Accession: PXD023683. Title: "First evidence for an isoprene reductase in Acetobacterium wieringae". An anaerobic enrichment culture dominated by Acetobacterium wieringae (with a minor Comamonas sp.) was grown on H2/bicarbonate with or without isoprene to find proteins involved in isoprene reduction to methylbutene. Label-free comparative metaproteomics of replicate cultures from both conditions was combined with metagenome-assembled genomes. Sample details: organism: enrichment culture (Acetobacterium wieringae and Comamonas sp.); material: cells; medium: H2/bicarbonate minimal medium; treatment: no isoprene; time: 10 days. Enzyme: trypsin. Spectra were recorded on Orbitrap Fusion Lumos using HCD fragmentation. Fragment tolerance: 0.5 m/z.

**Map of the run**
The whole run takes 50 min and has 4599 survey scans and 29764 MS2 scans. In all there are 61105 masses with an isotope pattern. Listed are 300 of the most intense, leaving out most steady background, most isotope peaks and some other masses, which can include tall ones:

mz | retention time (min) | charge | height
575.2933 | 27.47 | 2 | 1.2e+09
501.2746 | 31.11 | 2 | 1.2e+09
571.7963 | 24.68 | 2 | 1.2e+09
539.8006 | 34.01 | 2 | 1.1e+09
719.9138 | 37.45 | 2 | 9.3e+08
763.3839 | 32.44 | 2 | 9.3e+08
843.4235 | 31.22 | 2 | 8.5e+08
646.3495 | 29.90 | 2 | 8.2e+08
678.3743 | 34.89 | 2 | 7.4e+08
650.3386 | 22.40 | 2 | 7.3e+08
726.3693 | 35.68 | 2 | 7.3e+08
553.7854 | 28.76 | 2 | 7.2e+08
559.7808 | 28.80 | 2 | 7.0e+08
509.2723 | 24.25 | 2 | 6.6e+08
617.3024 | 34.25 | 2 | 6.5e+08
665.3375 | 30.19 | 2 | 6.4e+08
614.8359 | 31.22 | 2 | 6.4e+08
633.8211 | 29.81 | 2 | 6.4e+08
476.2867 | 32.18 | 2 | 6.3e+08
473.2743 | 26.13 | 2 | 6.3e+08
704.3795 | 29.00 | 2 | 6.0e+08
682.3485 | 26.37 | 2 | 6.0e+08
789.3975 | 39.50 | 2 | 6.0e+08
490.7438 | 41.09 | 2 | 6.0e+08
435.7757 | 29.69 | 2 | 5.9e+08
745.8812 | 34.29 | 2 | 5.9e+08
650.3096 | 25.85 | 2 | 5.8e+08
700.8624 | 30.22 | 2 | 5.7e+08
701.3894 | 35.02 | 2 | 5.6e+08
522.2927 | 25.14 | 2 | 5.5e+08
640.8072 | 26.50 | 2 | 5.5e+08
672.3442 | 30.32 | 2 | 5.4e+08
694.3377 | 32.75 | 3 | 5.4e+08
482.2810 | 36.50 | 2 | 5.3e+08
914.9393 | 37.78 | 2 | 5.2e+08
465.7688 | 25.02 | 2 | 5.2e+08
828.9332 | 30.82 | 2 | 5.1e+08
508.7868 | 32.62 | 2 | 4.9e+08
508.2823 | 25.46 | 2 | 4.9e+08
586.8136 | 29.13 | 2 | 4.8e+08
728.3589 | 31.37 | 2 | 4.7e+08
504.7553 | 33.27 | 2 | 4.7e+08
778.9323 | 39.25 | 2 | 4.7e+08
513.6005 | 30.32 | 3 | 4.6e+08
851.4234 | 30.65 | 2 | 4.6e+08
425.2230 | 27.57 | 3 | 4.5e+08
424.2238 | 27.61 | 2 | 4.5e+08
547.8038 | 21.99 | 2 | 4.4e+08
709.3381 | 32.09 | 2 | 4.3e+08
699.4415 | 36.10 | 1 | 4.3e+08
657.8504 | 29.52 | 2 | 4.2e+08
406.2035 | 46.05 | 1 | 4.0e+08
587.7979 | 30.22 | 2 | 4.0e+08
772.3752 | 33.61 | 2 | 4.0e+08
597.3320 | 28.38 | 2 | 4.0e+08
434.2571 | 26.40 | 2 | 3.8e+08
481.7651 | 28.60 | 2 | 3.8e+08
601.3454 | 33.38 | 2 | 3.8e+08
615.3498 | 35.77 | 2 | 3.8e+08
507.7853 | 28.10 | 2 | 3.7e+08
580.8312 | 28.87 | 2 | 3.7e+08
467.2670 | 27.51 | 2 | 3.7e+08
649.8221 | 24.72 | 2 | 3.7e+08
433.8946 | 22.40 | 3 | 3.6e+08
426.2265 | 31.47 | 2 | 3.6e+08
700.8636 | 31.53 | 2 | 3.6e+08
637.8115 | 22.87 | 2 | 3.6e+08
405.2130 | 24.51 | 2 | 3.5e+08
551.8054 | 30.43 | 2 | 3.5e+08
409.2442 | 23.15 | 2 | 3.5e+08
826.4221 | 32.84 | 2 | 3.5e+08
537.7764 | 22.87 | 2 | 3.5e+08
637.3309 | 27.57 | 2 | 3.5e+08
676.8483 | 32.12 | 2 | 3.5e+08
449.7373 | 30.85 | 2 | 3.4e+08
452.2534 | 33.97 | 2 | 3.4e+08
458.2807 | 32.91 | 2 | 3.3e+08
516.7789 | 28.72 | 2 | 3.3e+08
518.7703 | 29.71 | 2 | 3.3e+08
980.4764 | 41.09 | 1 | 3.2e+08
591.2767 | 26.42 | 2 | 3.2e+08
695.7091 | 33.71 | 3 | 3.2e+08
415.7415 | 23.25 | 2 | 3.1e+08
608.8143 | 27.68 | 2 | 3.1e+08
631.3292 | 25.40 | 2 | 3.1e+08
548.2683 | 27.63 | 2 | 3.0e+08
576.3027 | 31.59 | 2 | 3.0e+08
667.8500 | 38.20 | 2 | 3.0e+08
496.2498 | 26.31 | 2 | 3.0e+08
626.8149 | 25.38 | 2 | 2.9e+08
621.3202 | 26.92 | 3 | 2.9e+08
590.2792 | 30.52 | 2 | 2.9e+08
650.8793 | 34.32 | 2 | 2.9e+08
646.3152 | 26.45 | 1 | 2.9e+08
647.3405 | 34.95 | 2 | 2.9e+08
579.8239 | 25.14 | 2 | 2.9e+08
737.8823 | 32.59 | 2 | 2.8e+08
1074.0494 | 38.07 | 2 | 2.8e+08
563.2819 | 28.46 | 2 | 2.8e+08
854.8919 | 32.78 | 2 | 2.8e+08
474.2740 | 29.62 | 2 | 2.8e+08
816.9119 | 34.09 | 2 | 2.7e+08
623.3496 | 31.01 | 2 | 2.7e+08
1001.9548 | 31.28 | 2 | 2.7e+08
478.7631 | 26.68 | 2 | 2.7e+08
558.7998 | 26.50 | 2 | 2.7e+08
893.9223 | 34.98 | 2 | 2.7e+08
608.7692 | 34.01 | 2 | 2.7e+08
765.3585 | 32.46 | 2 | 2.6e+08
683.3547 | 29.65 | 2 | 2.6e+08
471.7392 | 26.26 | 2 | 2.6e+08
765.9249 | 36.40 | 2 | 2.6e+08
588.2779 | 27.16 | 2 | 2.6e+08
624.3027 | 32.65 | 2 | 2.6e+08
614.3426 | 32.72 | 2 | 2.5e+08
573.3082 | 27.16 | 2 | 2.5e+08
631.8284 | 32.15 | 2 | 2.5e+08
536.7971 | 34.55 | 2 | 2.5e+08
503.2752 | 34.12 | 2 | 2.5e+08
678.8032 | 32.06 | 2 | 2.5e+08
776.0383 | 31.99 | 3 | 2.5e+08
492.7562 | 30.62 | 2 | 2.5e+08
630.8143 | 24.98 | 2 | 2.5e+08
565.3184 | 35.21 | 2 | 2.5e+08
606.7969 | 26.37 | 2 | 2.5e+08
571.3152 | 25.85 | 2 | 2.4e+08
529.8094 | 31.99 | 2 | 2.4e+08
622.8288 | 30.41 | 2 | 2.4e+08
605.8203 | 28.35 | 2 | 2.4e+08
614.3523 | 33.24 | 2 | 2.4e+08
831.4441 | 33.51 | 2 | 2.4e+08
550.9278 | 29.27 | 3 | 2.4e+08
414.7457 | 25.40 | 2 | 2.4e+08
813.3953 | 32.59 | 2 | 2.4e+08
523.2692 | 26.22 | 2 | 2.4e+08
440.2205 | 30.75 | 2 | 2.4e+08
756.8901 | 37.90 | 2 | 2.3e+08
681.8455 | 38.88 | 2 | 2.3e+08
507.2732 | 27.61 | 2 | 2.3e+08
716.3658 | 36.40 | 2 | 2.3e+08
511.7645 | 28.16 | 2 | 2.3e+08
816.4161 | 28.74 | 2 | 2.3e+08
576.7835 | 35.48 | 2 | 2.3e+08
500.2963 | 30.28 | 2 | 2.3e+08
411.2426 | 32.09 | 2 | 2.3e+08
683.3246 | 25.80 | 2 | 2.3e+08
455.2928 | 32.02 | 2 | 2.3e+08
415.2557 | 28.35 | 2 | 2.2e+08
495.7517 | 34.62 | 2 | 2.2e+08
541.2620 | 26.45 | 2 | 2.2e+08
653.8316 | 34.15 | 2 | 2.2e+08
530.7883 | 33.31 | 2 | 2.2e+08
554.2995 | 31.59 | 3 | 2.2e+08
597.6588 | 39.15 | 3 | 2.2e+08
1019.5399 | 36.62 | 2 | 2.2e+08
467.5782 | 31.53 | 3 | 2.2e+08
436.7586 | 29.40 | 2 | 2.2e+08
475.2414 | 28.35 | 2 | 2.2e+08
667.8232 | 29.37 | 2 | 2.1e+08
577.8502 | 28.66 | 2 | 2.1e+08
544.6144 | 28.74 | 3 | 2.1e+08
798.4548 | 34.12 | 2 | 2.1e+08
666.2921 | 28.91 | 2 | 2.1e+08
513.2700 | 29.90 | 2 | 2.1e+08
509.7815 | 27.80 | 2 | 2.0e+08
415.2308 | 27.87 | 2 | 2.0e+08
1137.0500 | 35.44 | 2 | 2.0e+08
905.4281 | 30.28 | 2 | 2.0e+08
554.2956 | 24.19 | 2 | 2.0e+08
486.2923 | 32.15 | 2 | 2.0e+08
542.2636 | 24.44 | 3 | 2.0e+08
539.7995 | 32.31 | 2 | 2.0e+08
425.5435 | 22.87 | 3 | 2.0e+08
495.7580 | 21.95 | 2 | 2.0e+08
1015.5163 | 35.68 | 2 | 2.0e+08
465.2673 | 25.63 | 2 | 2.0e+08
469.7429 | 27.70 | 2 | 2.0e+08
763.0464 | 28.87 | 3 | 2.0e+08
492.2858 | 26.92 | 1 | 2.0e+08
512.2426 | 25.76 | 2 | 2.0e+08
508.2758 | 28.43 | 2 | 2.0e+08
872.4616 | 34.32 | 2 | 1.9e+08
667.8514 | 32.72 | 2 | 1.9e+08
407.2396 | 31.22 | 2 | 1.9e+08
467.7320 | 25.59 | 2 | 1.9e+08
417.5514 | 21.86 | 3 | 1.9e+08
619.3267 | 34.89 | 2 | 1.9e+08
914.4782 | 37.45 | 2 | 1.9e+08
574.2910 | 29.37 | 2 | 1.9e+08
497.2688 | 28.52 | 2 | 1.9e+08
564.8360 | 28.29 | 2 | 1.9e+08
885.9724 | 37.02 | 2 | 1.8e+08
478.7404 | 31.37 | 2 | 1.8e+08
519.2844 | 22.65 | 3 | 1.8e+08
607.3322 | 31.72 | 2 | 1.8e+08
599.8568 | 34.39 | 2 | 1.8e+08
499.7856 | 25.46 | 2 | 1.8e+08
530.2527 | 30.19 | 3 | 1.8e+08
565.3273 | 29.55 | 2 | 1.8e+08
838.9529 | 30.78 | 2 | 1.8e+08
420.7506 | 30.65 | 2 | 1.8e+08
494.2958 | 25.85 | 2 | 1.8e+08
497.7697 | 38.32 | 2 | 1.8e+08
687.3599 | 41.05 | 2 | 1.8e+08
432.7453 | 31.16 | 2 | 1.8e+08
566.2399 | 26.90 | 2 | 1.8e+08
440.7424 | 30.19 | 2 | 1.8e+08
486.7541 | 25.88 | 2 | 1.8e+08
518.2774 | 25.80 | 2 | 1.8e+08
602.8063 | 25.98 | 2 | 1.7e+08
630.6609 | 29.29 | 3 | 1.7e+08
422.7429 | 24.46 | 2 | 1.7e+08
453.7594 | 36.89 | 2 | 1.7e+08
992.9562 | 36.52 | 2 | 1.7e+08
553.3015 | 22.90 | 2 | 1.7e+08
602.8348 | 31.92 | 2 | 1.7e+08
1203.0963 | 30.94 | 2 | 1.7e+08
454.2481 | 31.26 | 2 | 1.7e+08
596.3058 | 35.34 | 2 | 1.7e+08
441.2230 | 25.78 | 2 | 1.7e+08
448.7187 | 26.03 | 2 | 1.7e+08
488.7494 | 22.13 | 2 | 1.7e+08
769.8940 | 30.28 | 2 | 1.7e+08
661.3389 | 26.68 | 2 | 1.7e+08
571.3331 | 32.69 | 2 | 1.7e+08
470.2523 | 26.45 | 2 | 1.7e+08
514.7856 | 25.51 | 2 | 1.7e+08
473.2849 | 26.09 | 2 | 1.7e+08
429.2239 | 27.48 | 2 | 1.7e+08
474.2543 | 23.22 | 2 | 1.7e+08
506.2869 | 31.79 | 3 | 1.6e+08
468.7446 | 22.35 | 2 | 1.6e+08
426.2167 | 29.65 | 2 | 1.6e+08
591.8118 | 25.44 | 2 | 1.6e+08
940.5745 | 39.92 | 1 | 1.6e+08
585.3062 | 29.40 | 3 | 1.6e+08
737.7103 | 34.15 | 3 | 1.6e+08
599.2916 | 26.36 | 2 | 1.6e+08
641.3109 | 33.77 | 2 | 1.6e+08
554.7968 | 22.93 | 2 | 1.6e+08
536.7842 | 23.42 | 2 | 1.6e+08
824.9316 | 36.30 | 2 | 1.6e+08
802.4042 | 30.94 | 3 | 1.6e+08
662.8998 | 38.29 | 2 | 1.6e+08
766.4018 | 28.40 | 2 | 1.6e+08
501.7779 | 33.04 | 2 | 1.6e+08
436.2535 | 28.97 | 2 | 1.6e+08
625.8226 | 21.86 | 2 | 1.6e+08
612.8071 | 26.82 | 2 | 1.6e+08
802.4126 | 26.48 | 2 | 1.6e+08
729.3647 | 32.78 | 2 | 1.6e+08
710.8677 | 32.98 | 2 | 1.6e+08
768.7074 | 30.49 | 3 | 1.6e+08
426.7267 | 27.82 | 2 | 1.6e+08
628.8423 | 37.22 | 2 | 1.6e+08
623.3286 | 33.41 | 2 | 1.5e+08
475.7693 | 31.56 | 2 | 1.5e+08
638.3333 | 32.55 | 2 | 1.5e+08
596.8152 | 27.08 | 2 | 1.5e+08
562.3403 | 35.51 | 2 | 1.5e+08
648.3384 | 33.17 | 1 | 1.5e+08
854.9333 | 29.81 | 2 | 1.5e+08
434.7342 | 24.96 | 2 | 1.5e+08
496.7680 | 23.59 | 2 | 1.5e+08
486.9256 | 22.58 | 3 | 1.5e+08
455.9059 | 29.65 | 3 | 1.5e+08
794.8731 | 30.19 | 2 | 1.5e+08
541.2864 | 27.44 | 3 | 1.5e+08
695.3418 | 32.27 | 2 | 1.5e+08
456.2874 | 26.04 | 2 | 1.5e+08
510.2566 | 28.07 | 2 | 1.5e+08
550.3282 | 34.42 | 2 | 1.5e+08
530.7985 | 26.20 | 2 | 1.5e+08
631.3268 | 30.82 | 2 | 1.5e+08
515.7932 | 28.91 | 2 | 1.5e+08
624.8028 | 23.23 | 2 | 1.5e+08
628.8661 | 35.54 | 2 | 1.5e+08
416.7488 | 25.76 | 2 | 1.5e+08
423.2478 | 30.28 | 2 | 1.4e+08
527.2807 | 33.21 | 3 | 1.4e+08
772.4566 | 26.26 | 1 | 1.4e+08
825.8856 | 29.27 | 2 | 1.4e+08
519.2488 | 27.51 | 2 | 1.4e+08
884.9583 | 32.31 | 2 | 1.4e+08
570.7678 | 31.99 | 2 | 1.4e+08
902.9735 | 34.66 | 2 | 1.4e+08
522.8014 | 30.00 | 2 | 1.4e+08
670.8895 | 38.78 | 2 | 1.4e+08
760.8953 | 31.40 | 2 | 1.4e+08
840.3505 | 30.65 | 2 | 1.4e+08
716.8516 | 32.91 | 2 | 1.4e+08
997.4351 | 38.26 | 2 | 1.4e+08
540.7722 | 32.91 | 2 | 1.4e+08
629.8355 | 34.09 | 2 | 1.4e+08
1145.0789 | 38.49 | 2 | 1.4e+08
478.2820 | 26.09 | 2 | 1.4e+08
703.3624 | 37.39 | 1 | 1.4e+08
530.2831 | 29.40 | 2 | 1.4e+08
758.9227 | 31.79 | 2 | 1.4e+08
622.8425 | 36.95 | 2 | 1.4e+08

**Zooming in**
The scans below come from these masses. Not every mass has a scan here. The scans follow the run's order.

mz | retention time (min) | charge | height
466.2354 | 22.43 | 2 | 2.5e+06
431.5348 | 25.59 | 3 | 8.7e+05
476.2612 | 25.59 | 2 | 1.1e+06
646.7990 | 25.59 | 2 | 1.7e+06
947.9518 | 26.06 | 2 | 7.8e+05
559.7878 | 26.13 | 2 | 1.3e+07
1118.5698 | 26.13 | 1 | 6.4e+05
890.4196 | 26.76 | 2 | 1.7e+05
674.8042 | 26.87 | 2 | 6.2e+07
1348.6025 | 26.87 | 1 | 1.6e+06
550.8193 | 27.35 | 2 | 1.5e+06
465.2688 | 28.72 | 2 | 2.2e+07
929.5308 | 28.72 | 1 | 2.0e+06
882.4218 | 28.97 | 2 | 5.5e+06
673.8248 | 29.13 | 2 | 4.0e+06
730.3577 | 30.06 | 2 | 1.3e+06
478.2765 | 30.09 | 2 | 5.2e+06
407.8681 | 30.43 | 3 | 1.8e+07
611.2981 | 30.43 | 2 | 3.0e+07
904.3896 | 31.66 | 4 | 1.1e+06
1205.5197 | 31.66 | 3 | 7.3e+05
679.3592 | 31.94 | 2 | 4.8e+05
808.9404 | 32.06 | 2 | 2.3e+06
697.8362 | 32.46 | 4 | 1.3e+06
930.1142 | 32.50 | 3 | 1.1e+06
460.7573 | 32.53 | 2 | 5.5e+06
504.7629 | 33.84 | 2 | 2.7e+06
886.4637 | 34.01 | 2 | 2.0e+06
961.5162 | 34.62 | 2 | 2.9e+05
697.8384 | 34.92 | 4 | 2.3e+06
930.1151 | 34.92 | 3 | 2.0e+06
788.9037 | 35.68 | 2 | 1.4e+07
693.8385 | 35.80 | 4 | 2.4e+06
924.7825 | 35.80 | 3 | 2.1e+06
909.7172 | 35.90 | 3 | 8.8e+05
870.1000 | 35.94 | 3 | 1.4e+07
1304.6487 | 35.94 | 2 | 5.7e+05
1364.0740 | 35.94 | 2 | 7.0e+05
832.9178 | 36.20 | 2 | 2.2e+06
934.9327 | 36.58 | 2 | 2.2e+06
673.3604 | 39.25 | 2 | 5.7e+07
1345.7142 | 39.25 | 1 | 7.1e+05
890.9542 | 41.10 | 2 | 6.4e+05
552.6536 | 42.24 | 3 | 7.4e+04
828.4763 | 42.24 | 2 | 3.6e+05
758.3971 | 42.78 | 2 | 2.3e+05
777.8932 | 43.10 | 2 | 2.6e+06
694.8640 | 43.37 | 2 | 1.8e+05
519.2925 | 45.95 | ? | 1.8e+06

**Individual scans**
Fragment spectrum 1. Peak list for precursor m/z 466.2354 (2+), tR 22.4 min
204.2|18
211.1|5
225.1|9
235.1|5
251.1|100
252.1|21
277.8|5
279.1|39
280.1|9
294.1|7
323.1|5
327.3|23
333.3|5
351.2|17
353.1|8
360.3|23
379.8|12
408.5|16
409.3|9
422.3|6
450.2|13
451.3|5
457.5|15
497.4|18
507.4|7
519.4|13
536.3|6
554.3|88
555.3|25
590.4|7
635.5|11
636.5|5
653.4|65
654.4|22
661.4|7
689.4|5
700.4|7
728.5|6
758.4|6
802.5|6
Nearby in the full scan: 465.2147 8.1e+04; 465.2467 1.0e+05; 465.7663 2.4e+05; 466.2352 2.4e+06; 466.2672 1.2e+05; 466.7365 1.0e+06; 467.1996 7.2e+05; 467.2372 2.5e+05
Possible peptides: {"DYVGHGVGK": 0.99}
Annotated peaks:
251.1 a2
554.3 y6
653.4 y7
279.1 b2
555.3 y6 isotope
327.3 y7^2+
360.3 y4
654.4 y7 isotope
204.2 y2
497.4 y5
457.5 p-18^2+
700.4 a7
536.3 y6-18
728.5 b7

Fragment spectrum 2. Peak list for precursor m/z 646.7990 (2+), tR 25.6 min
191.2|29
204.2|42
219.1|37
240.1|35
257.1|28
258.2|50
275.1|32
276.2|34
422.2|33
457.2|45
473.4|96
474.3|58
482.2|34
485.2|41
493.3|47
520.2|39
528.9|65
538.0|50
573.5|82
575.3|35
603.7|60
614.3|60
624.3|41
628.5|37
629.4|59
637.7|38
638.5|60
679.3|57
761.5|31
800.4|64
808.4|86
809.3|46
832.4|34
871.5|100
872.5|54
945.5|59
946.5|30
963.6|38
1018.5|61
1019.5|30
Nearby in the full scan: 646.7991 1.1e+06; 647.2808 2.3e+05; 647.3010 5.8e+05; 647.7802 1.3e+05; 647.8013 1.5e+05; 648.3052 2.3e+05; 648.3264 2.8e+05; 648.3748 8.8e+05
Possible peptides: {"FAEHEADAFQK": 0.99}
Annotated peaks:
871.5 b8
473.4 y8^2+
808.4 y7
573.5 y10^2+
800.4 b7
1018.5 b9
614.3 b5
945.5 y8
679.3 y6
872.5 b8 isotope
538.0 y9^2+
493.3 y4
809.3 y7 isotope
485.2 b4
637.7 p-18^2+
219.1 b2
422.2 y3
275.1 y2
946.5 y8 isotope
1019.5 b9 isotope
191.2 a2
257.1 y2-18

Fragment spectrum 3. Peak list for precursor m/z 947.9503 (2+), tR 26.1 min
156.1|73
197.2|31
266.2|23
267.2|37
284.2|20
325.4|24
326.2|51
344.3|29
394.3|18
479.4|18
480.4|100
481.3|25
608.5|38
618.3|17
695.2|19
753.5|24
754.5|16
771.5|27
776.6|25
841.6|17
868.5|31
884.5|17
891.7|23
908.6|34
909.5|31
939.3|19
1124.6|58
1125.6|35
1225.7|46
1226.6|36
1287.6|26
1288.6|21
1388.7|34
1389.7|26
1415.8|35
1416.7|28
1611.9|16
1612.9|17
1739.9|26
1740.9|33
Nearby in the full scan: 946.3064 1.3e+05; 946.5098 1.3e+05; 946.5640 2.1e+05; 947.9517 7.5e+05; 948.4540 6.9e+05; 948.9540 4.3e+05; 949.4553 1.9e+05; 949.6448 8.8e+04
Possible peptides: unknown

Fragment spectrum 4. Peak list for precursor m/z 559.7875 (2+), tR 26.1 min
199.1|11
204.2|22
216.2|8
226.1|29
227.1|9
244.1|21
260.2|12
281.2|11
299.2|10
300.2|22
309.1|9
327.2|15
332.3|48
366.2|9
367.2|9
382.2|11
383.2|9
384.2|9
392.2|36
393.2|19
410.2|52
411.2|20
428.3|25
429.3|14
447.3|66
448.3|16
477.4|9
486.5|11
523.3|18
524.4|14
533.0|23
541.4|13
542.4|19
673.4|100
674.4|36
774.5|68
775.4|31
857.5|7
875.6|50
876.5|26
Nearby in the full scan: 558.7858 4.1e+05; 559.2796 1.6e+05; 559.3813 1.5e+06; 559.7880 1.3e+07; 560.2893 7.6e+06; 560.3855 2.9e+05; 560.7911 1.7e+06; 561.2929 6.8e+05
Possible peptides: {"ENTTIIDGAGK": 0.99}
Annotated peaks:
673.4 y7
774.5 y8
447.3 y5
875.6 y9
332.3 y4
674.4 y7 isotope
775.4 y8 isotope
226.1 b2-18
876.5 y9 isotope
428.3 b4-18
204.2 y2
244.1 b2
542.4 y6-18 or b5-17
448.3 y5 isotope
327.2 b3-18
216.2 a2
857.5 y9-18

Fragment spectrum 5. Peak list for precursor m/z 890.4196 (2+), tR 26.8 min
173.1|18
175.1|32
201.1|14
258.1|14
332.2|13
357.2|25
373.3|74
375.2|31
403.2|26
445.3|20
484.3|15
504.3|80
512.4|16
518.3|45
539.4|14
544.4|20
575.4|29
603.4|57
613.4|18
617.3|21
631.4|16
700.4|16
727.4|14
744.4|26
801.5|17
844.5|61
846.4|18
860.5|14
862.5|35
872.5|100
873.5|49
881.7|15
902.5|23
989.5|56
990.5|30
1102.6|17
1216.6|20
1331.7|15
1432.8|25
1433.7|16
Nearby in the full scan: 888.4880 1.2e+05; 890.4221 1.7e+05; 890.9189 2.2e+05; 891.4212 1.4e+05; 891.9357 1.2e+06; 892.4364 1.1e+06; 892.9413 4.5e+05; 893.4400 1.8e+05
Possible peptides: {"TVM[+15.9949]TDNLSTTSTTYTK": 0.99}
Annotated peaks:
989.5 y9
990.5 y9 isotope
1432.8 y13
902.5 y8
1216.6 y11
173.1 a2
613.4 y5
1102.6 y10
801.5 y7
700.4 y6
1433.7 y13 isotope
512.4 y4
881.7 p-18^2+
1331.7 y12
860.5 b8-18
201.1 b2

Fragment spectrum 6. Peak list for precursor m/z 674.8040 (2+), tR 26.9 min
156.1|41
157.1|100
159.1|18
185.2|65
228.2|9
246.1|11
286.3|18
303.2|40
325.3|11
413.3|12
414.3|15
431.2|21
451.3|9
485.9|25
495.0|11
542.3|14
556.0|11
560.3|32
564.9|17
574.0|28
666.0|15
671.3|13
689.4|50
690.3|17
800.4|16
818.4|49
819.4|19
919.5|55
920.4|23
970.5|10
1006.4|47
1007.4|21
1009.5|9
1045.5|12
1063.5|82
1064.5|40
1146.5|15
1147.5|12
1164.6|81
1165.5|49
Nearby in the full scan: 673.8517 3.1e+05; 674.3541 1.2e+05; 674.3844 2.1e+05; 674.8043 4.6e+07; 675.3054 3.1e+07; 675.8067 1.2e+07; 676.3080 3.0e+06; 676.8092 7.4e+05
Possible peptides: {"ALTGSTEEEQFH": 0.99}
Annotated peaks:
157.1 a2
1063.5 y9
1164.6 y10
185.2 b2
919.5 y7
689.4 y5
1165.5 y10 isotope
818.4 y6
1006.4 y8
156.1 y1
1064.5 y9 isotope
303.2 y2
560.3 y4
574.0 y10-18^2+
920.4 y7 isotope
1007.4 y8 isotope
431.2 y3
819.4 y6 isotope
286.3 b3
690.3 y5 isotope
800.4 y6-18
414.3 y3-17
1146.5 y10-18
666.0 p-18^2+
542.3 y4-18
671.3 y5-18
413.3 y3-18
1045.5 y9-18
495.0 y8-18^2+
325.3 b4-18
451.3 y7-18^2+

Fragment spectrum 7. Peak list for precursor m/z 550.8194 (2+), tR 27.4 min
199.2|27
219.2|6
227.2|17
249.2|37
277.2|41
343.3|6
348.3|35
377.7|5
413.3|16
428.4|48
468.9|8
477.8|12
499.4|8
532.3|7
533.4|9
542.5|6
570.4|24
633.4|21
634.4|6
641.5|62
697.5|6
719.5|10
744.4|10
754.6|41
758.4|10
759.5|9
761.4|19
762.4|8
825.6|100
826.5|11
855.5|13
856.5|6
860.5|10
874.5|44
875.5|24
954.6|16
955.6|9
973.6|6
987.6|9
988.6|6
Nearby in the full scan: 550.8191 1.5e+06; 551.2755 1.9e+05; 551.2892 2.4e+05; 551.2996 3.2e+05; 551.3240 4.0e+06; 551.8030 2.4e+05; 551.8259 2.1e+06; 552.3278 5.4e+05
Possible peptides: {"ILLQTQQEK": 0.99}
Annotated peaks:
825.6 b7
874.5 y7
199.2 a2
875.5 y7 isotope
633.4 y5
761.4 y6
227.2 b2
954.6 b8
826.5 b7 isotope
744.4 y6-17
987.6 y8
955.6 b8 isotope
762.4 y6 isotope
532.3 y4
988.6 y8 isotope
634.4 y5 isotope
697.5 b6

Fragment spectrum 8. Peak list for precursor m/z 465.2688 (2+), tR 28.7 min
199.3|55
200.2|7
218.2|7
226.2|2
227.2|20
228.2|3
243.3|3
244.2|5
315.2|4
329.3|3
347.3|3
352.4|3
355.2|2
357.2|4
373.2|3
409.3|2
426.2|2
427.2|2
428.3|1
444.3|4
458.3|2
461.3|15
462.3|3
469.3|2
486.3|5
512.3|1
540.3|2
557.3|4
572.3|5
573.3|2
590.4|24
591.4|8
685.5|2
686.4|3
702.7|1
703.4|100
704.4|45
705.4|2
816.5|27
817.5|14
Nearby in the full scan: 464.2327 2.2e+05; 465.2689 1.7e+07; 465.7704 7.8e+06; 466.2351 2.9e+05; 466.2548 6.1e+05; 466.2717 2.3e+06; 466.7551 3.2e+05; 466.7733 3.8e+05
Possible peptides: {"LLLENEAK": 0.99}
Annotated peaks:
703.4 y6
199.3 a2
704.4 y6 isotope
816.5 y7
590.4 y5
227.2 b2
461.3 y4
817.5 y7 isotope
591.4 y5 isotope
218.2 y2
572.3 y5-18
444.3 y4-17
462.3 y4 isotope
347.3 y3
329.3 y3-18
352.4 y6^2+
686.4 y6-17

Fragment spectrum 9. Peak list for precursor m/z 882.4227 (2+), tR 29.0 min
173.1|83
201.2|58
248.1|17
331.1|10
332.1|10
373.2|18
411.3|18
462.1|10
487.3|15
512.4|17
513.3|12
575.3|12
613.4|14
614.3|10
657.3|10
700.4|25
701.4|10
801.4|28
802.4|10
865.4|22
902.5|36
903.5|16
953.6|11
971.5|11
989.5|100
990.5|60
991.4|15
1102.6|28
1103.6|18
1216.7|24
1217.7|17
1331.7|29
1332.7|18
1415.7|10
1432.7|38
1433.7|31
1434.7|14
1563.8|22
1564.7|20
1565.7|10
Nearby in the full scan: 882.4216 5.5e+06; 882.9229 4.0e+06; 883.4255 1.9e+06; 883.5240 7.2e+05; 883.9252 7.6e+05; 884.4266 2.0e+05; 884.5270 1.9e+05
Relative to scan 5, the neutral mass is about 15.99 Da lighter. Shared peaks include that scan's y6, y7, y8, y9, y10, y11, y12 and y13.
Possible peptides: {"TVMTDNLSTTSTTYTK": 0.99}
Annotated peaks:
989.5 y9
173.1 a2
990.5 y9 isotope
201.2 b2
1432.7 y13
902.5 y8
1433.7 y13 isotope
1331.7 y12
801.4 y7
1102.6 y10
700.4 y6
1216.7 y11
1563.8 y14
1564.7 y14 isotope
411.3 y3
1103.6 y10 isotope
1332.7 y12 isotope
512.4 y4
248.1 y2
1217.7 y11 isotope
903.5 y8 isotope
613.4 y5
971.5 y9-18
332.1 b3
657.3 y12-18^2+
1415.7 y13-17
802.4 y7 isotope
701.4 y6 isotope

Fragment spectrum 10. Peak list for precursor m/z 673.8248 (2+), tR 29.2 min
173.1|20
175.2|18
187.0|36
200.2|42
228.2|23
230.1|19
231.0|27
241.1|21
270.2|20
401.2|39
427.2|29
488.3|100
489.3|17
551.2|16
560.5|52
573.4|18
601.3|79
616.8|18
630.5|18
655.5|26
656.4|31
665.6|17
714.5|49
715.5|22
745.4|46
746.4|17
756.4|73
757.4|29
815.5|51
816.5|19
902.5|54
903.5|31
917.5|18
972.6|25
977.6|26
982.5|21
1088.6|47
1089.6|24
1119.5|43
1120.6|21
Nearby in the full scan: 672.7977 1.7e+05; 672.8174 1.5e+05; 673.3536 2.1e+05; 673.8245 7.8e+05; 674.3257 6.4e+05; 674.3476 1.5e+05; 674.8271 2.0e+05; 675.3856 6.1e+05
Possible peptides: {"EEGESTLLSPER": 0.99}
Annotated peaks:
488.3 y4
601.3 y5
902.5 y8
815.5 y7
714.5 y6
1088.6 y10
401.2 y3
903.5 y8 isotope
427.2 b4-18
231.0 a2
1089.6 y10 isotope
715.5 y6 isotope
241.1 b2-18
816.5 y7 isotope
175.2 y1
489.3 y4 isotope

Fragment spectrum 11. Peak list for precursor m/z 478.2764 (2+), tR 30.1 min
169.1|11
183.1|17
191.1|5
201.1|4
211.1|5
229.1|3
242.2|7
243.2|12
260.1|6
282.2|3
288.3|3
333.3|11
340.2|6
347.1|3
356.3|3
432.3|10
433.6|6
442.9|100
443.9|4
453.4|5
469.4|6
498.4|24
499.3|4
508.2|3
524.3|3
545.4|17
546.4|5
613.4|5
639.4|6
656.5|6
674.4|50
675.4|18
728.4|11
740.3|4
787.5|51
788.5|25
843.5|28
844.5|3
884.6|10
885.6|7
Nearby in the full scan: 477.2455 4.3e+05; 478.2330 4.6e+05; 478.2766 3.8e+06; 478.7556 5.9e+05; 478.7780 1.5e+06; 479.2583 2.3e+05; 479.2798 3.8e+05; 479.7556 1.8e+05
Possible peptides: {"APIELVGEK": 0.98}
Annotated peaks:
442.9 y8^2+
787.5 y7
674.4 y6
788.5 y7 isotope
675.4 y6 isotope
545.4 y5
169.1 b2
333.3 y3
884.6 y8
432.3 y4
885.6 y8 isotope
656.5 y6-18
469.4 p-18^2+
546.4 y5 isotope
282.2 b3
524.3 b5

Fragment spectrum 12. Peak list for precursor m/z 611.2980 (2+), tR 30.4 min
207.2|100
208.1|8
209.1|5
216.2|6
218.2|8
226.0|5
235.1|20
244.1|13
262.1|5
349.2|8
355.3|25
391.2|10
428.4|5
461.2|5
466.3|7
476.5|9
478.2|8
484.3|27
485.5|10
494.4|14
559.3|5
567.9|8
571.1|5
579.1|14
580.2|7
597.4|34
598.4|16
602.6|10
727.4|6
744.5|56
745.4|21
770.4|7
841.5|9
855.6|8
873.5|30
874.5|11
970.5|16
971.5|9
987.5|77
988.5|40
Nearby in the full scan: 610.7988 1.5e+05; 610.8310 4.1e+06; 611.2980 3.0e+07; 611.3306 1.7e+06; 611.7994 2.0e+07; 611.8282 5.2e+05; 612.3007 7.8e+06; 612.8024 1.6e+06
Possible peptides: {"SFNEFIEHAK": 0.99}
Annotated peaks:
207.2 a2
987.5 y8
744.5 y6
988.5 y8 isotope
597.4 y5
873.5 y7
484.3 y4
355.3 y3
745.4 y6 isotope
235.1 b2
970.5 y8-17
598.4 y5 isotope
494.4 y8^2+
874.5 y7 isotope
485.5 y4 isotope
602.6 p-18^2+
971.5 y8-17 isotope
349.2 b3
218.2 y2
478.2 b4
855.6 y7-18
567.9 y9^2+
466.3 y4-18
727.4 y6-17
428.4 y7-18^2+
461.2 b4-17

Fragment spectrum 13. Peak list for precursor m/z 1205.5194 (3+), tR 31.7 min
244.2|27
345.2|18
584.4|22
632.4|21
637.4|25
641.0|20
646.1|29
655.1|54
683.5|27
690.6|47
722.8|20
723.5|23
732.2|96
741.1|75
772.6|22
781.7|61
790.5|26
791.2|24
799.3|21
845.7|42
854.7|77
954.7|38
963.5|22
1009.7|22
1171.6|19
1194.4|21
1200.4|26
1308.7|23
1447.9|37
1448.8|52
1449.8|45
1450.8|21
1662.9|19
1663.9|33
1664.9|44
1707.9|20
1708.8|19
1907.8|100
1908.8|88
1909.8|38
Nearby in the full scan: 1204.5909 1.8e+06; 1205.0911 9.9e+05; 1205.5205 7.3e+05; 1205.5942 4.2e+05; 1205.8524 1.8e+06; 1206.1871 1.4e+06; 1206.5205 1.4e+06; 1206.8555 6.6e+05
Possible peptides: {"EGLFHVENTGSHATVQPEEEDDDDYYYETPK": 0.90}
Annotated peaks:
1907.8 y15
1908.8 y15 isotope
854.7 b16^2+
741.1 b14^2+
781.7 b15-18^2+
655.1 b12^2+ or y10^2+
690.6 b13^2+
845.7 b16-18^2+
954.7 y15^2+
244.2 y2
683.5 b6
790.5 b15^2+
637.4 y5
1308.7 b12 or y10
584.4 b5
963.5 y7
1707.9 b16
1171.6 b11
1708.8 b16 isotope
345.2 y3

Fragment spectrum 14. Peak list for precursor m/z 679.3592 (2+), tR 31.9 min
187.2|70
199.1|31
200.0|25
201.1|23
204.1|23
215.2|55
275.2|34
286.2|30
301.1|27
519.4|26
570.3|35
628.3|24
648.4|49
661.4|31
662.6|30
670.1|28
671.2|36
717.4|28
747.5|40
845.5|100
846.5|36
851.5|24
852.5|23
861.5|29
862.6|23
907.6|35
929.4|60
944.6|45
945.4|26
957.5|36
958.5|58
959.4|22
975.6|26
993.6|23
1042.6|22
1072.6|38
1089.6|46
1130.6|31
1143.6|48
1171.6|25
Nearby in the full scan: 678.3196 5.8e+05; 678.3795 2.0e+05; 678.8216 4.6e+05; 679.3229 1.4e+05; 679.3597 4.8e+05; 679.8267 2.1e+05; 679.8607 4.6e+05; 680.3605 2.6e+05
Possible peptides: {"TLAQVGAFGPDGPK": 0.99}
Annotated peaks:
845.5 y9 or b9
187.2 a2
215.2 b2
1143.6 y12
944.6 y10
1072.6 y11
570.3 y6 or b6
286.2 b3
717.4 y7
301.1 y3
945.4 y10 isotope

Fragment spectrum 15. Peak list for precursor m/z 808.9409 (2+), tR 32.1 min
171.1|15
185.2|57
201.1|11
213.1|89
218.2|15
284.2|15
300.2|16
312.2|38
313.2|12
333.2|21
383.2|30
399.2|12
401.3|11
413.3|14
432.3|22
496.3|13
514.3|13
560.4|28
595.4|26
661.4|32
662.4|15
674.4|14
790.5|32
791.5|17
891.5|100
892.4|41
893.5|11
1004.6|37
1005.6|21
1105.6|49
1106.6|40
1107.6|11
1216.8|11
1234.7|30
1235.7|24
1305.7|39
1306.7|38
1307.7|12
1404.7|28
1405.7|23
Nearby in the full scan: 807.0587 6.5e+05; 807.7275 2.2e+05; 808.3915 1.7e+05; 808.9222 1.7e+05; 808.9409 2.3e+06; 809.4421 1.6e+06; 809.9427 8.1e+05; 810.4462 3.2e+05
Possible peptides: {"VIVAETITETGAVDAK": 0.99}
Annotated peaks:
891.5 y9
213.1 b2
185.2 a2
1105.6 y11
892.4 y9 isotope
1106.6 y11 isotope
1305.7 y13
1306.7 y13 isotope
312.2 b3
1004.6 y10
790.5 y8
661.4 y7
383.2 b4
1234.7 y12
1404.7 y14
560.4 y6
595.4 b6-18
1235.7 y12 isotope
1405.7 y14 isotope
432.3 y4
333.2 y3
1005.6 y10 isotope
791.5 y8 isotope
284.2 a3
218.2 y2
662.4 y7 isotope
201.1 y2-17

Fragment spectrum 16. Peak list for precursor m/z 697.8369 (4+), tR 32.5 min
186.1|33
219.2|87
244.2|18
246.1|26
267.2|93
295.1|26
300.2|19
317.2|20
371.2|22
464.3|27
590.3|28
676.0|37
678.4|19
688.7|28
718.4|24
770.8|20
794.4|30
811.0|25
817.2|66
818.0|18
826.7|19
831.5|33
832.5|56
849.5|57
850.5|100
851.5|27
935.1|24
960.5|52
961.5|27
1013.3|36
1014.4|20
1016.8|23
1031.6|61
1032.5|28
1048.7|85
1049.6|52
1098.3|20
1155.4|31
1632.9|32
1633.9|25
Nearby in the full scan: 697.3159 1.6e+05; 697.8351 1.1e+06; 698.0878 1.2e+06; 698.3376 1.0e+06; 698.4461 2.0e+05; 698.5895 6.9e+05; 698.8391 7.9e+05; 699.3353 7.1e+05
Possible peptides: {"YMNANVAGVHVPDEM[+15.9949]IAELQADKEK": 0.99}
Annotated peaks:
267.2 a2
1048.7 y19^2+
817.2 y14^2+
1031.6 y9
832.5 y23^3+
960.5 y8
676.0 y18^3+ or b13-18^2+
1013.3 y18^2+
831.5 y7
1632.9 y14
1155.4 y21^2+
794.4 y22^3+
1032.5 y9 isotope
590.3 y5
961.5 y8 isotope
295.1 b2
1633.9 y14 isotope
718.4 y6
935.1 y16^2+
770.8 y21^3+
1098.3 y20^2+

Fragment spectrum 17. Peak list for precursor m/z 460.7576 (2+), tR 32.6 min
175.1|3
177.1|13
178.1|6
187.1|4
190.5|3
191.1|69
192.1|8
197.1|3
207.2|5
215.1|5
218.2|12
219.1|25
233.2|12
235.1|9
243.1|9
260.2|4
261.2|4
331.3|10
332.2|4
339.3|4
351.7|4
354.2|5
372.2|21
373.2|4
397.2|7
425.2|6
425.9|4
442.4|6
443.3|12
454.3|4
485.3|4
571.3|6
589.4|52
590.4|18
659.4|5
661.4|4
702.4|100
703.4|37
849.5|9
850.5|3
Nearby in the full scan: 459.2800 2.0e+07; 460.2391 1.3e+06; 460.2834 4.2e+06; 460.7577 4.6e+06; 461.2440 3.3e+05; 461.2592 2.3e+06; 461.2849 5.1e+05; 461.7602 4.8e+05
Possible peptides: {"AFIEELAK": 0.99}
Annotated peaks:
702.4 y6
191.1 a2
589.4 y5
219.1 b2
218.2 y2
443.3 b4-18 or y4-17
331.3 y3
849.5 y7
571.3 y5-18
442.4 y4-18
351.7 y6^2+
332.2 b3
850.5 y7 isotope

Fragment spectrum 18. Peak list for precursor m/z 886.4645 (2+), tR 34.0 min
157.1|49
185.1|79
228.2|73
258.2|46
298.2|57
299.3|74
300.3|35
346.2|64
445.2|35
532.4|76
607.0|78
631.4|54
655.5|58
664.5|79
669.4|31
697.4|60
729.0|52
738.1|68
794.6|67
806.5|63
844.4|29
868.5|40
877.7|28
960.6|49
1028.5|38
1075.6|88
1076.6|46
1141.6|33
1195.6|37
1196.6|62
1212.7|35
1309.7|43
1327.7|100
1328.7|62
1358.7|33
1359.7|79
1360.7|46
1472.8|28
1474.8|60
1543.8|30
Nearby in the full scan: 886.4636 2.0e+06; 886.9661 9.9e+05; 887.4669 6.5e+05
Possible peptides: {"AILFN[+0.9840]HDSEIVSVAQK": 0.98}
Annotated peaks:
1327.7 y12
1075.6 y10
664.5 y12^2+ or b12^2+
185.1 b2
607.0 y11^2+
532.4 y5
738.1 y13^2+
794.6 y14^2+
346.2 y3
1328.7 y12 isotope
1474.8 y13
697.4 b6
298.2 b3
631.4 y6
157.1 a2
960.6 y9
1076.6 y10 isotope
1309.7 b12-18
1028.5 b9
1212.7 y11
445.2 y4 or b4
1141.6 b10
669.4 a6
877.7 p-18^2+

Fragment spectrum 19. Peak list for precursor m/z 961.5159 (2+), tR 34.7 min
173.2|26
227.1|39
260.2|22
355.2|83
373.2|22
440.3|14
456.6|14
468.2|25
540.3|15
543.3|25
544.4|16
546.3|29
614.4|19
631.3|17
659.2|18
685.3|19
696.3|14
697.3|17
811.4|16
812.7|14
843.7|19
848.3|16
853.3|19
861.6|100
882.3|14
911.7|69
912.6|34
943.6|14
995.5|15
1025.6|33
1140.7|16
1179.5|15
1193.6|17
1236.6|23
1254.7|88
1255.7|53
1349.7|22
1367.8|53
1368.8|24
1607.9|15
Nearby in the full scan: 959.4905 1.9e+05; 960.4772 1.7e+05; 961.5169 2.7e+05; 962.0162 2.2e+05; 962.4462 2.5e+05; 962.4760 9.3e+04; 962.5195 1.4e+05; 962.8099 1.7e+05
Possible peptides: {"TVPEQLNN[+0.9840]NPEAAGIILK": 0.80, "TVPEQLN[+0.9840]NNPEAAGIILK": 0.10, "TVPEQLNNN[+0.9840]PEAAGIILK": 0.10}
The fragments leave the site open.
Annotated peaks under the best match:
861.6 y16^2+
1254.7 y12
355.2 y3-18
911.7 y9
1367.8 y13
1255.7 y12 isotope
912.6 y9 isotope
1025.6 y10
173.2 a2
543.3 y5
1368.8 y13 isotope
1236.6 y12-18
260.2 y2
373.2 y3
1349.7 y13-18
614.4 y6
1140.7 y11
1607.9 y15-17
456.6 y9^2+

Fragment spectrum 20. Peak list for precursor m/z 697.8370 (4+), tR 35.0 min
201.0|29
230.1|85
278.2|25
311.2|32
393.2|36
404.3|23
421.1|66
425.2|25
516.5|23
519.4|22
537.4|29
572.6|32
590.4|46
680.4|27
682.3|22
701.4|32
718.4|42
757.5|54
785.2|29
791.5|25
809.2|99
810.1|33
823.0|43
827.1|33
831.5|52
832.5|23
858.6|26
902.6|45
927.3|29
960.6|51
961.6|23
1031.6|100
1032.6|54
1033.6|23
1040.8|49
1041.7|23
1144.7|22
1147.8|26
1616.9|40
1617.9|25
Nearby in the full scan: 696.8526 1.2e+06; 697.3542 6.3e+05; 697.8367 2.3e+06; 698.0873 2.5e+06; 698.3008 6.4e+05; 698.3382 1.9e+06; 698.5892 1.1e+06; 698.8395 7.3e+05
The same precursor as scan 16, but 2 min later. A modification may sit on another residue here, which would move the fragments between the two sites. Shared peaks include scan 16's y5, y6, y7, y8 and y9.
Possible peptides: {"YM[+15.9949]NANVAGVHVPDEMIAELQADKEK": 0.99}
Annotated peaks:
1031.6 y9
809.2 y14^2+
757.5 b14^2+
1032.6 y9 isotope
831.5 y7
960.6 y8
1040.8 y19^2+
590.4 y5
823.0 b15^2+
718.4 y6
1616.9 y14
827.1 y23^3+
701.4 y6-17
311.2 b2
537.4 b10^2+
927.3 y16^2+
858.6 y15^2+
425.2 b3
1617.9 y14 isotope
961.6 y8 isotope
404.3 y3
832.5 y7 isotope
516.5 y9^2+
519.4 y4
1144.7 y10

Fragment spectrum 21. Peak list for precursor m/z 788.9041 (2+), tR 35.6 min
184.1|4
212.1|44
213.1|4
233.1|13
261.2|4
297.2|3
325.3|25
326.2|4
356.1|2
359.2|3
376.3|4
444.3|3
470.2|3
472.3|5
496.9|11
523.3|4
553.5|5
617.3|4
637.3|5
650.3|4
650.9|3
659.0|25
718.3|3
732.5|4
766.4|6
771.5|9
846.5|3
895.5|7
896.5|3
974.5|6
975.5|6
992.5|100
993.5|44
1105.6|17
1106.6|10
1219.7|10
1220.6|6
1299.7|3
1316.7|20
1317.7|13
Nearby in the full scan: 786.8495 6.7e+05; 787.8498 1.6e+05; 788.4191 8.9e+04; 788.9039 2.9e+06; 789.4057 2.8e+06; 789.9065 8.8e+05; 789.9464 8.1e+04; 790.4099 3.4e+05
Possible peptides: {"IFPNLPEENFTQK": 0.99}
Annotated peaks:
992.5 y8
993.5 y8 isotope
659.0 y11^2+
1316.7 y11
1105.6 y9
233.1 a2
1317.7 y11 isotope
496.9 y8^2+
1219.7 y10
1106.6 y9 isotope
895.5 y7
975.5 y8-17
1220.6 y10 isotope
974.5 y8-18
766.4 y6
637.3 y5
472.3 b4
553.5 y9^2+
376.3 y3
261.2 b2
732.5 y12^2+
523.3 y4
896.5 y7 isotope
359.2 y3-17
444.3 a4
1299.7 y11-17

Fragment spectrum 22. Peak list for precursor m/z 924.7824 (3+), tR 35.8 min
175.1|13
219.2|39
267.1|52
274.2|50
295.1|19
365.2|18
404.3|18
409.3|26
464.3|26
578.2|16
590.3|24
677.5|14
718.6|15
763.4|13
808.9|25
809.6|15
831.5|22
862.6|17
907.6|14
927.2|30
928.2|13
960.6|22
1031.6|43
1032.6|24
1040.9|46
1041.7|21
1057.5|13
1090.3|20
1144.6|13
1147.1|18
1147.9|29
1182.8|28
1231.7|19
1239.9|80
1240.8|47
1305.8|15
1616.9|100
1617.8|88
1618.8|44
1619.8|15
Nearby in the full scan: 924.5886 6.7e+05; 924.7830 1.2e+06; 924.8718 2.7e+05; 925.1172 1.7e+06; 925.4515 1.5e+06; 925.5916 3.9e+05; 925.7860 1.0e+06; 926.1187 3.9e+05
Relative to scan 16, the neutral mass is about 15.99 Da lighter. Shared peaks include that scan's b2, y5, y6, y7, y8 and y9. Moved by the same mass, divided by the ion's charge: scan 16's y14 to 1616.9, y14^2+ to 808.9, y16^2+ to 927.2, y19^2+ to 1040.9, y20^2+ to 1090.3.
Possible peptides: {"YMNANVAGVHVPDEMIAELQADKEK": 0.99}
Annotated peaks:
1616.9 y14
1617.8 y14 isotope
1239.9 y23^2+
267.1 a2
1040.9 y19^2+
1031.6 y9
927.2 y16^2+
1182.8 y22^2+
409.3 b3
808.9 y14^2+
1032.6 y9 isotope
590.3 y5
831.5 y7
960.6 y8
1090.3 y20^2+
295.1 b2
1147.1 y21^2+
404.3 y3
862.6 b16-18^2+
718.6 y6
1144.6 y10
1057.5 b10

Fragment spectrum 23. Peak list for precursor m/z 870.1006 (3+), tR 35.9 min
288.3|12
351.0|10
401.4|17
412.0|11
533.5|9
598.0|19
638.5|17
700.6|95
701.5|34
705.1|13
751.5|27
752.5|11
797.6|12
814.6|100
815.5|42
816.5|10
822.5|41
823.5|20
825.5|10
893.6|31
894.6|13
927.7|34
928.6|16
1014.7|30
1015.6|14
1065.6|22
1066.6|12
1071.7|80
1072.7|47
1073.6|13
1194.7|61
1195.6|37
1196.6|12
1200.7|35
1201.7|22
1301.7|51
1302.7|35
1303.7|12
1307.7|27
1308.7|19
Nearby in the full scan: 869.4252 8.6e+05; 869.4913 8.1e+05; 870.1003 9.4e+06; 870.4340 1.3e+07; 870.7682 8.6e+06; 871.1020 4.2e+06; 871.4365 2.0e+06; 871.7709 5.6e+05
Possible peptides: {"VHTGDQLAAGDEITEGSINPSDILR": 0.99}
Annotated peaks:
814.6 y7
700.6 y6
1071.7 y10
1194.7 b12
1301.7 y12
1072.7 y10 isotope
815.5 y7 isotope
822.5 b8
1195.6 b12 isotope
1302.7 y12 isotope
1200.7 y11
701.5 y6 isotope
927.7 y8
893.6 b9
1014.7 y9
1307.7 b13
751.5 b7
1065.6 b11
1201.7 y11 isotope
823.5 b8 isotope
1308.7 b13 isotope
598.0 b12^2+
401.4 y3
638.5 b6
928.6 y8 isotope
1015.6 y9 isotope
705.1 b14^2+
894.6 b9 isotope
288.3 y2
1066.6 b11 isotope
797.6 y7-17
752.5 b7 isotope
412.0 b8^2+
351.0 y6^2+
533.5 b11^2+

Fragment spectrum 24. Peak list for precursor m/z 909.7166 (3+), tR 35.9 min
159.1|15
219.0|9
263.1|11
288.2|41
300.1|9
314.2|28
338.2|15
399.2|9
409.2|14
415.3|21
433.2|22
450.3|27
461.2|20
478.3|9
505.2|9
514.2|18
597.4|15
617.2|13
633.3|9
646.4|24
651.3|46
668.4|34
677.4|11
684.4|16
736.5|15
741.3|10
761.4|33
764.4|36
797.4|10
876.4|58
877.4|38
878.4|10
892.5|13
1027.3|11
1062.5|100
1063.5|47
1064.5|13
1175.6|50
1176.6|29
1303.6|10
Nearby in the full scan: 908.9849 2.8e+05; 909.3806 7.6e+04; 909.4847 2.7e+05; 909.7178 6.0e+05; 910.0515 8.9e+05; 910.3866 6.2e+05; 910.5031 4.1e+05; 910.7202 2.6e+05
Possible peptides: {"ADLDPTAEDYDM[+15.9949]AQLWDDNEDIR": 0.90}
Annotated peaks:
1062.5 y8
876.4 y7
1175.6 y9
1063.5 y8 isotope
288.2 y2
877.4 y7 isotope
668.4 b12-18^2+
761.4 y6
1176.6 y9 isotope
646.4 y5
415.3 b4
514.2 y4-18
684.4 b7
159.1 imm W
677.4 b12^2+
1303.6 y10
300.1 b3

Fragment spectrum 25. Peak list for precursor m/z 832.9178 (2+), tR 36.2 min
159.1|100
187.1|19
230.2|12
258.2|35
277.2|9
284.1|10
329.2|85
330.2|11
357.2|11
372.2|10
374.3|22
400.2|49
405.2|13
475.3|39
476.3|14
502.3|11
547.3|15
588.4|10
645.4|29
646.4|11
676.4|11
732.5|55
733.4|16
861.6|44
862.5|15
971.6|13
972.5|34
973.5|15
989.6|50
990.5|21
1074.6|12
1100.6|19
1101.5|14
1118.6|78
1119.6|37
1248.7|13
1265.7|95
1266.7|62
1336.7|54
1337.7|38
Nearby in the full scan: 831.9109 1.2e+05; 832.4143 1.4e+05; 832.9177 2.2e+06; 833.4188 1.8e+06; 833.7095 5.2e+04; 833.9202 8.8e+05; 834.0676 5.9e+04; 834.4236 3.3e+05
Possible peptides: {"AAWAFEQESGLTNLK": 0.99}
Annotated peaks:
159.1 imm W
1265.7 y11
329.2 b3
1118.6 y10
1266.7 y11 isotope
732.5 y7
1336.7 y12
989.6 y9
400.2 b4
861.6 y8
475.3 y4
1337.7 y12 isotope
1119.6 y10 isotope
972.5 y9-17
645.4 y6
374.3 y3
990.5 y9 isotope
1100.6 y10-18
733.4 y7 isotope
973.5 y9-17 isotope
862.5 y8 isotope
547.3 b5
476.3 y4 isotope
1101.5 y10-18 isotope
1248.7 y11-17
971.6 y9-18
646.4 y6 isotope
676.4 b6
357.2 y3-17
372.2 a4
588.4 y5

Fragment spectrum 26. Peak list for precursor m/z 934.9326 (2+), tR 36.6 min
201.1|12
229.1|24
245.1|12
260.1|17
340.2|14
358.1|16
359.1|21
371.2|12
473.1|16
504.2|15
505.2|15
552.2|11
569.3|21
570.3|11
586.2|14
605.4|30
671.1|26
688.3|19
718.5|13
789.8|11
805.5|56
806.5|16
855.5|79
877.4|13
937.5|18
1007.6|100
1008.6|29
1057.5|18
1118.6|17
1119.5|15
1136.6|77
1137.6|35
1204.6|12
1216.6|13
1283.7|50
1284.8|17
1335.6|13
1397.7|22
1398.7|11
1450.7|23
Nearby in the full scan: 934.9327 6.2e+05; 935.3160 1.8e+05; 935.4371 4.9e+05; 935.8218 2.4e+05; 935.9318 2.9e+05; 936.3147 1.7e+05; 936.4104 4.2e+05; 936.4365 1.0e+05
Possible peptides: {"LDENNFEAMSLTDEIK": 0.99}
Annotated peaks:
1007.6 y9
1136.6 y10
805.5 y7
1283.7 y11
1137.6 y10 isotope
605.4 y5
1008.6 y9 isotope
229.1 b2
1397.7 y12
1118.6 y10-18
260.1 y2
1284.8 y11 isotope
806.5 y7 isotope
358.1 b3
504.2 y4
586.2 b5
340.2 b3-18
718.5 y6
371.2 y3-18
201.1 a2
1398.7 y12 isotope

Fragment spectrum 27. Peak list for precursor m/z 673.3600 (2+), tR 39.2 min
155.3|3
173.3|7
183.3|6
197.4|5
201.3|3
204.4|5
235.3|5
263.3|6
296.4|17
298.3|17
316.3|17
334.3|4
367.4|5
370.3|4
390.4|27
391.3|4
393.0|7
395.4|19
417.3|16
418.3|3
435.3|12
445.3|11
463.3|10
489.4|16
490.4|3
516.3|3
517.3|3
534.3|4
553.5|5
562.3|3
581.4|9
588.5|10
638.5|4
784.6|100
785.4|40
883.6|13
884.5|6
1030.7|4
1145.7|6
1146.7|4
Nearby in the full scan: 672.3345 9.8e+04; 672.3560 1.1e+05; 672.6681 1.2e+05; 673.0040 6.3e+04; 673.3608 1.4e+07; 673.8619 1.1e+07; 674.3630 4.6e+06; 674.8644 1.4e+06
Possible peptides: {"EADFVPVVVWGK": 0.99}
Annotated peaks:
784.6 y7
785.4 y7 isotope
390.4 y3
316.3 b3
298.3 b3-18
489.4 y4
883.6 y8
435.3 a4
445.3 b4-18
463.3 b4
588.5 y5
393.0 y7^2+
173.3 a2
1145.7 y10
884.5 y8 isotope
183.3 b2-18
204.4 y2
1030.7 y9
1146.7 y10 isotope
391.3 y3 isotope
534.3 a5
490.4 y4 isotope
201.3 b2
562.3 b5

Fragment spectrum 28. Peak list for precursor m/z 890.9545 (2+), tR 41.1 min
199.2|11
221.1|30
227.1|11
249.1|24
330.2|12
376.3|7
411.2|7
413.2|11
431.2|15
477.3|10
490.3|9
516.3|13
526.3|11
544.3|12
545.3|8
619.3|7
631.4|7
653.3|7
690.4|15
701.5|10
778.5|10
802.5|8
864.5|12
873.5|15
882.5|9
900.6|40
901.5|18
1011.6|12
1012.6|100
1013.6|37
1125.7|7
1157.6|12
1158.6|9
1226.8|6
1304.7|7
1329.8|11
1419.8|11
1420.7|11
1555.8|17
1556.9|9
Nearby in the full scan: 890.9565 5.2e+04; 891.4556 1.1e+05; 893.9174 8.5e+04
Possible peptides: {"TFLDFEQPIAELETK": 0.99}
Annotated peaks:
900.6 y8
221.1 a2
249.1 b2
901.5 y8 isotope
690.4 y6
1157.6 y10
1011.6 y9-17
1419.8 y12
1420.7 y12 isotope
701.5 y12-18^2+
477.3 b4
1158.6 y10 isotope
490.3 y4
619.3 y5
1304.7 y11

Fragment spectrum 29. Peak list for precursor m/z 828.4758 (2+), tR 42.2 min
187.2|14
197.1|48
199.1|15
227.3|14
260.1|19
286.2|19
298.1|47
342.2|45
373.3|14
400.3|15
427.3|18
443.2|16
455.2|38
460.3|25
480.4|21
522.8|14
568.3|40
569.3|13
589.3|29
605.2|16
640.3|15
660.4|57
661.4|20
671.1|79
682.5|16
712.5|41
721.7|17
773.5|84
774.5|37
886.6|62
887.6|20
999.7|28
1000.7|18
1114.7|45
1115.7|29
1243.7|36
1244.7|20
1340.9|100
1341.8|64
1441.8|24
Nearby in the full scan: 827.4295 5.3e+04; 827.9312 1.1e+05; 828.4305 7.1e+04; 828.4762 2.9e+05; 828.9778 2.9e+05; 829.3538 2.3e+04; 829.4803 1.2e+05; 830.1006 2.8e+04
Possible peptides: {"ITTPEDLIIAESIIK": 0.99}
Annotated peaks:
1340.9 y12
773.5 y7
671.1 y12^2+
1341.8 y12 isotope
886.6 y8
660.4 y6
197.1 b2-18
298.1 b3-18
1114.7 y10
712.5 y13-18^2+
774.5 y7 isotope
1243.7 y11
589.3 y5
1115.7 y10 isotope
999.7 y9
460.3 y4
1441.8 y13
661.4 y6 isotope
887.6 y8 isotope
1244.7 y11 isotope
260.1 y2
1000.7 y9 isotope
721.7 y13^2+
640.3 b6-17
373.3 y3
187.2 a2

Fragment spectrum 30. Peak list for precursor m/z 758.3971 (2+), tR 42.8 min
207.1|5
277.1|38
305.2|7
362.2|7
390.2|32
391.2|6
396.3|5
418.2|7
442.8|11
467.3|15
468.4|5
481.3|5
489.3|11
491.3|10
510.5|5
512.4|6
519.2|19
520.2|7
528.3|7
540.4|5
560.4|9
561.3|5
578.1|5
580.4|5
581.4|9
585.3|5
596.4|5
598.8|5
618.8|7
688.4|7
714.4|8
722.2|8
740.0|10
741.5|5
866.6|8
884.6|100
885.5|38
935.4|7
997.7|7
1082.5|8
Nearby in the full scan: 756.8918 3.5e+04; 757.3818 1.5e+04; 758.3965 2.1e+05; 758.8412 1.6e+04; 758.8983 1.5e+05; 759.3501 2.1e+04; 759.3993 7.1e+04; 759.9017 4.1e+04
Possible peptides: {"[-17.0265]-QMFEIPVQAAIGTK": 0.99}
Annotated peaks:
884.6 y9
885.5 y9 isotope
390.2 b3
519.2 b4
442.8 y9^2+
489.3 y5
491.3 a4
560.4 y6
866.6 y9-18
688.4 y7
997.7 y10
362.2 a3
418.2 y4
305.2 y3
520.2 b4 isotope
391.2 b3 isotope

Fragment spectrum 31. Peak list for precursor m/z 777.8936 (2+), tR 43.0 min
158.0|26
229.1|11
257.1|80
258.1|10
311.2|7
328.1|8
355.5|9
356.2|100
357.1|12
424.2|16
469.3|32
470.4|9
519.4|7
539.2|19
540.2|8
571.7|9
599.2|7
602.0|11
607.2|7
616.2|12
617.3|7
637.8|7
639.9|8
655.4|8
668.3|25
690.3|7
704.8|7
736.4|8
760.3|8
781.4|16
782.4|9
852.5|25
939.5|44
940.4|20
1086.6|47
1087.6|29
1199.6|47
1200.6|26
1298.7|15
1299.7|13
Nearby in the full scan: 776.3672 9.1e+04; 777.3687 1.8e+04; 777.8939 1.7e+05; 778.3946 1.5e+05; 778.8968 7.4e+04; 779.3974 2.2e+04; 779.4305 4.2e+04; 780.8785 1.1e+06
Possible peptides: {"[+43.0058]-NVVLFSAIEDNYK": 0.90}
Annotated peaks:
356.2 b3
257.1 b2
1086.6 y9
1199.6 y10
939.5 y8
469.3 b4
1087.6 y9 isotope
158.0 b1
1200.6 y10 isotope
668.3 y5
852.5 y7
940.4 y8 isotope
539.2 y4
781.4 y6
424.2 y3
1298.7 y11
1299.7 y11 isotope
616.2 b5
357.1 b3 isotope
229.1 a2
782.4 y6 isotope
328.1 a3
540.2 y4 isotope
690.3 y12-18^2+
599.2 b5-17

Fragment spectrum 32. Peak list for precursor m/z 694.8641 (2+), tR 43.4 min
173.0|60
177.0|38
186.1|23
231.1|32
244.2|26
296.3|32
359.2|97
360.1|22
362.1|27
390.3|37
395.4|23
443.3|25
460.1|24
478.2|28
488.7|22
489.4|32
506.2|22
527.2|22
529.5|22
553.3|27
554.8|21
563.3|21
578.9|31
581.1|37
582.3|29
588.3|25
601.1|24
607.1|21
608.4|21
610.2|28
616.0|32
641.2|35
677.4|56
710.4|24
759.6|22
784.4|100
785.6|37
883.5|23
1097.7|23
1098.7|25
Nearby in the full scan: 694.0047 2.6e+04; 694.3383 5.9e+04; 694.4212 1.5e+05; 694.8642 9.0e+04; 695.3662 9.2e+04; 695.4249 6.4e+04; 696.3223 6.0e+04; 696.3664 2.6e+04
Against scan 27, this peptide measures about 43.01 Da heavier. The peaks in common include that scan's y3, y4, y5, y7 and y8. Moved by the same mass: that scan's b2 to 244.2, b3 to 359.2, b4 to 506.2.
Possible peptides: {"[+43.0058]-EADFVPVVVWGK": 0.90}
Annotated peaks:
784.4 y7
359.2 b3
173.0 b1
785.6 y7 isotope
390.3 y3
489.4 y4
478.2 a4
244.2 b2
588.3 y5
186.1 y2-18
883.5 y8
360.1 b3 isotope
506.2 b4

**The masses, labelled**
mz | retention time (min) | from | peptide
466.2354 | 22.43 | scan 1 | DYVGHGVGK
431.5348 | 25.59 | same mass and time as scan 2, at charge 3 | FAEHEADAFQK
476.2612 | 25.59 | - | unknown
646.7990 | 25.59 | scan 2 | FAEHEADAFQK
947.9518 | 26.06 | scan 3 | unknown
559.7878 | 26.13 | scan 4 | ENTTIIDGAGK
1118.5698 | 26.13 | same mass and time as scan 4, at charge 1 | ENTTIIDGAGK
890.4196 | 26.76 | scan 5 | TVM[+15.9949]TDNLSTTSTTYTK
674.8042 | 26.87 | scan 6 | ALTGSTEEEQFH
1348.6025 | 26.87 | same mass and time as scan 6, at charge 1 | ALTGSTEEEQFH
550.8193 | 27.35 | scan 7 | ILLQTQQEK
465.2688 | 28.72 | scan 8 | LLLENEAK
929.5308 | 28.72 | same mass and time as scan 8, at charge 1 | LLLENEAK
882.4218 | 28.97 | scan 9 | TVMTDNLSTTSTTYTK
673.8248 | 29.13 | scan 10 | EEGESTLLSPER
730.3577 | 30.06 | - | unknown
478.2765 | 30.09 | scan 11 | APIELVGEK
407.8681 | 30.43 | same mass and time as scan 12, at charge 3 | SFNEFIEHAK
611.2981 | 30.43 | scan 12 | SFNEFIEHAK
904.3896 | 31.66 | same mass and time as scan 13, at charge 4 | EGLFHVENTGSHATVQPEEEDDDDYYYETPK
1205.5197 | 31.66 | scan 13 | EGLFHVENTGSHATVQPEEEDDDDYYYETPK
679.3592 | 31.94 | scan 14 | TLAQVGAFGPDGPK
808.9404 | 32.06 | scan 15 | VIVAETITETGAVDAK
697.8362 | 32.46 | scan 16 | YMNANVAGVHVPDEM[+15.9949]IAELQADKEK
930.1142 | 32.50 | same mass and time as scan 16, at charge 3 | YMNANVAGVHVPDEM[+15.9949]IAELQADKEK
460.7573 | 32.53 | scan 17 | AFIEELAK
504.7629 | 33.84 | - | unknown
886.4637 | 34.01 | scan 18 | AILFN[+0.9840]HDSEIVSVAQK
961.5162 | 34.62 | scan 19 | TVPEQLNN[+0.9840]NPEAAGIILK (site uncertain)
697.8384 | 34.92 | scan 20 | YM[+15.9949]NANVAGVHVPDEMIAELQADKEK
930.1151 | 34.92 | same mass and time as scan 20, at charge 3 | YM[+15.9949]NANVAGVHVPDEMIAELQADKEK
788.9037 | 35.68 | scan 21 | IFPNLPEENFTQK
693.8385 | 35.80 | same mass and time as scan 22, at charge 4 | YMNANVAGVHVPDEMIAELQADKEK
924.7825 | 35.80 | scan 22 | YMNANVAGVHVPDEMIAELQADKEK
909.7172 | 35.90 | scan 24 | ADLDPTAEDYDM[+15.9949]AQLWDDNEDIR
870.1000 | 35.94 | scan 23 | VHTGDQLAAGDEITEGSINPSDILR
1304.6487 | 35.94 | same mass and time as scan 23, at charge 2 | VHTGDQLAAGDEITEGSINPSDILR
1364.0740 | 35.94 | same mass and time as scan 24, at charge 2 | ADLDPTAEDYDM[+15.9949]AQLWDDNEDIR
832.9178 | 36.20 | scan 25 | AAWAFEQESGLTNLK
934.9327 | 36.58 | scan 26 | LDENNFEAMSLTDEIK
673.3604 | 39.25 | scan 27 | EADFVPVVVWGK
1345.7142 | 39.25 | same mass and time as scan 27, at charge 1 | EADFVPVVVWGK
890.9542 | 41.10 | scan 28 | TFLDFEQPIAELETK
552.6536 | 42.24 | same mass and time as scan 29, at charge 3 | ITTPEDLIIAESIIK
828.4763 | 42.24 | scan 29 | ITTPEDLIIAESIIK
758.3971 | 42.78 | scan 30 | [-17.0265]-QMFEIPVQAAIGTK
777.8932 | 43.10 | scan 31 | [+43.0058]-NVVLFSAIEDNYK
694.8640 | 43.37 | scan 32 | [+43.0058]-EADFVPVVVWGK
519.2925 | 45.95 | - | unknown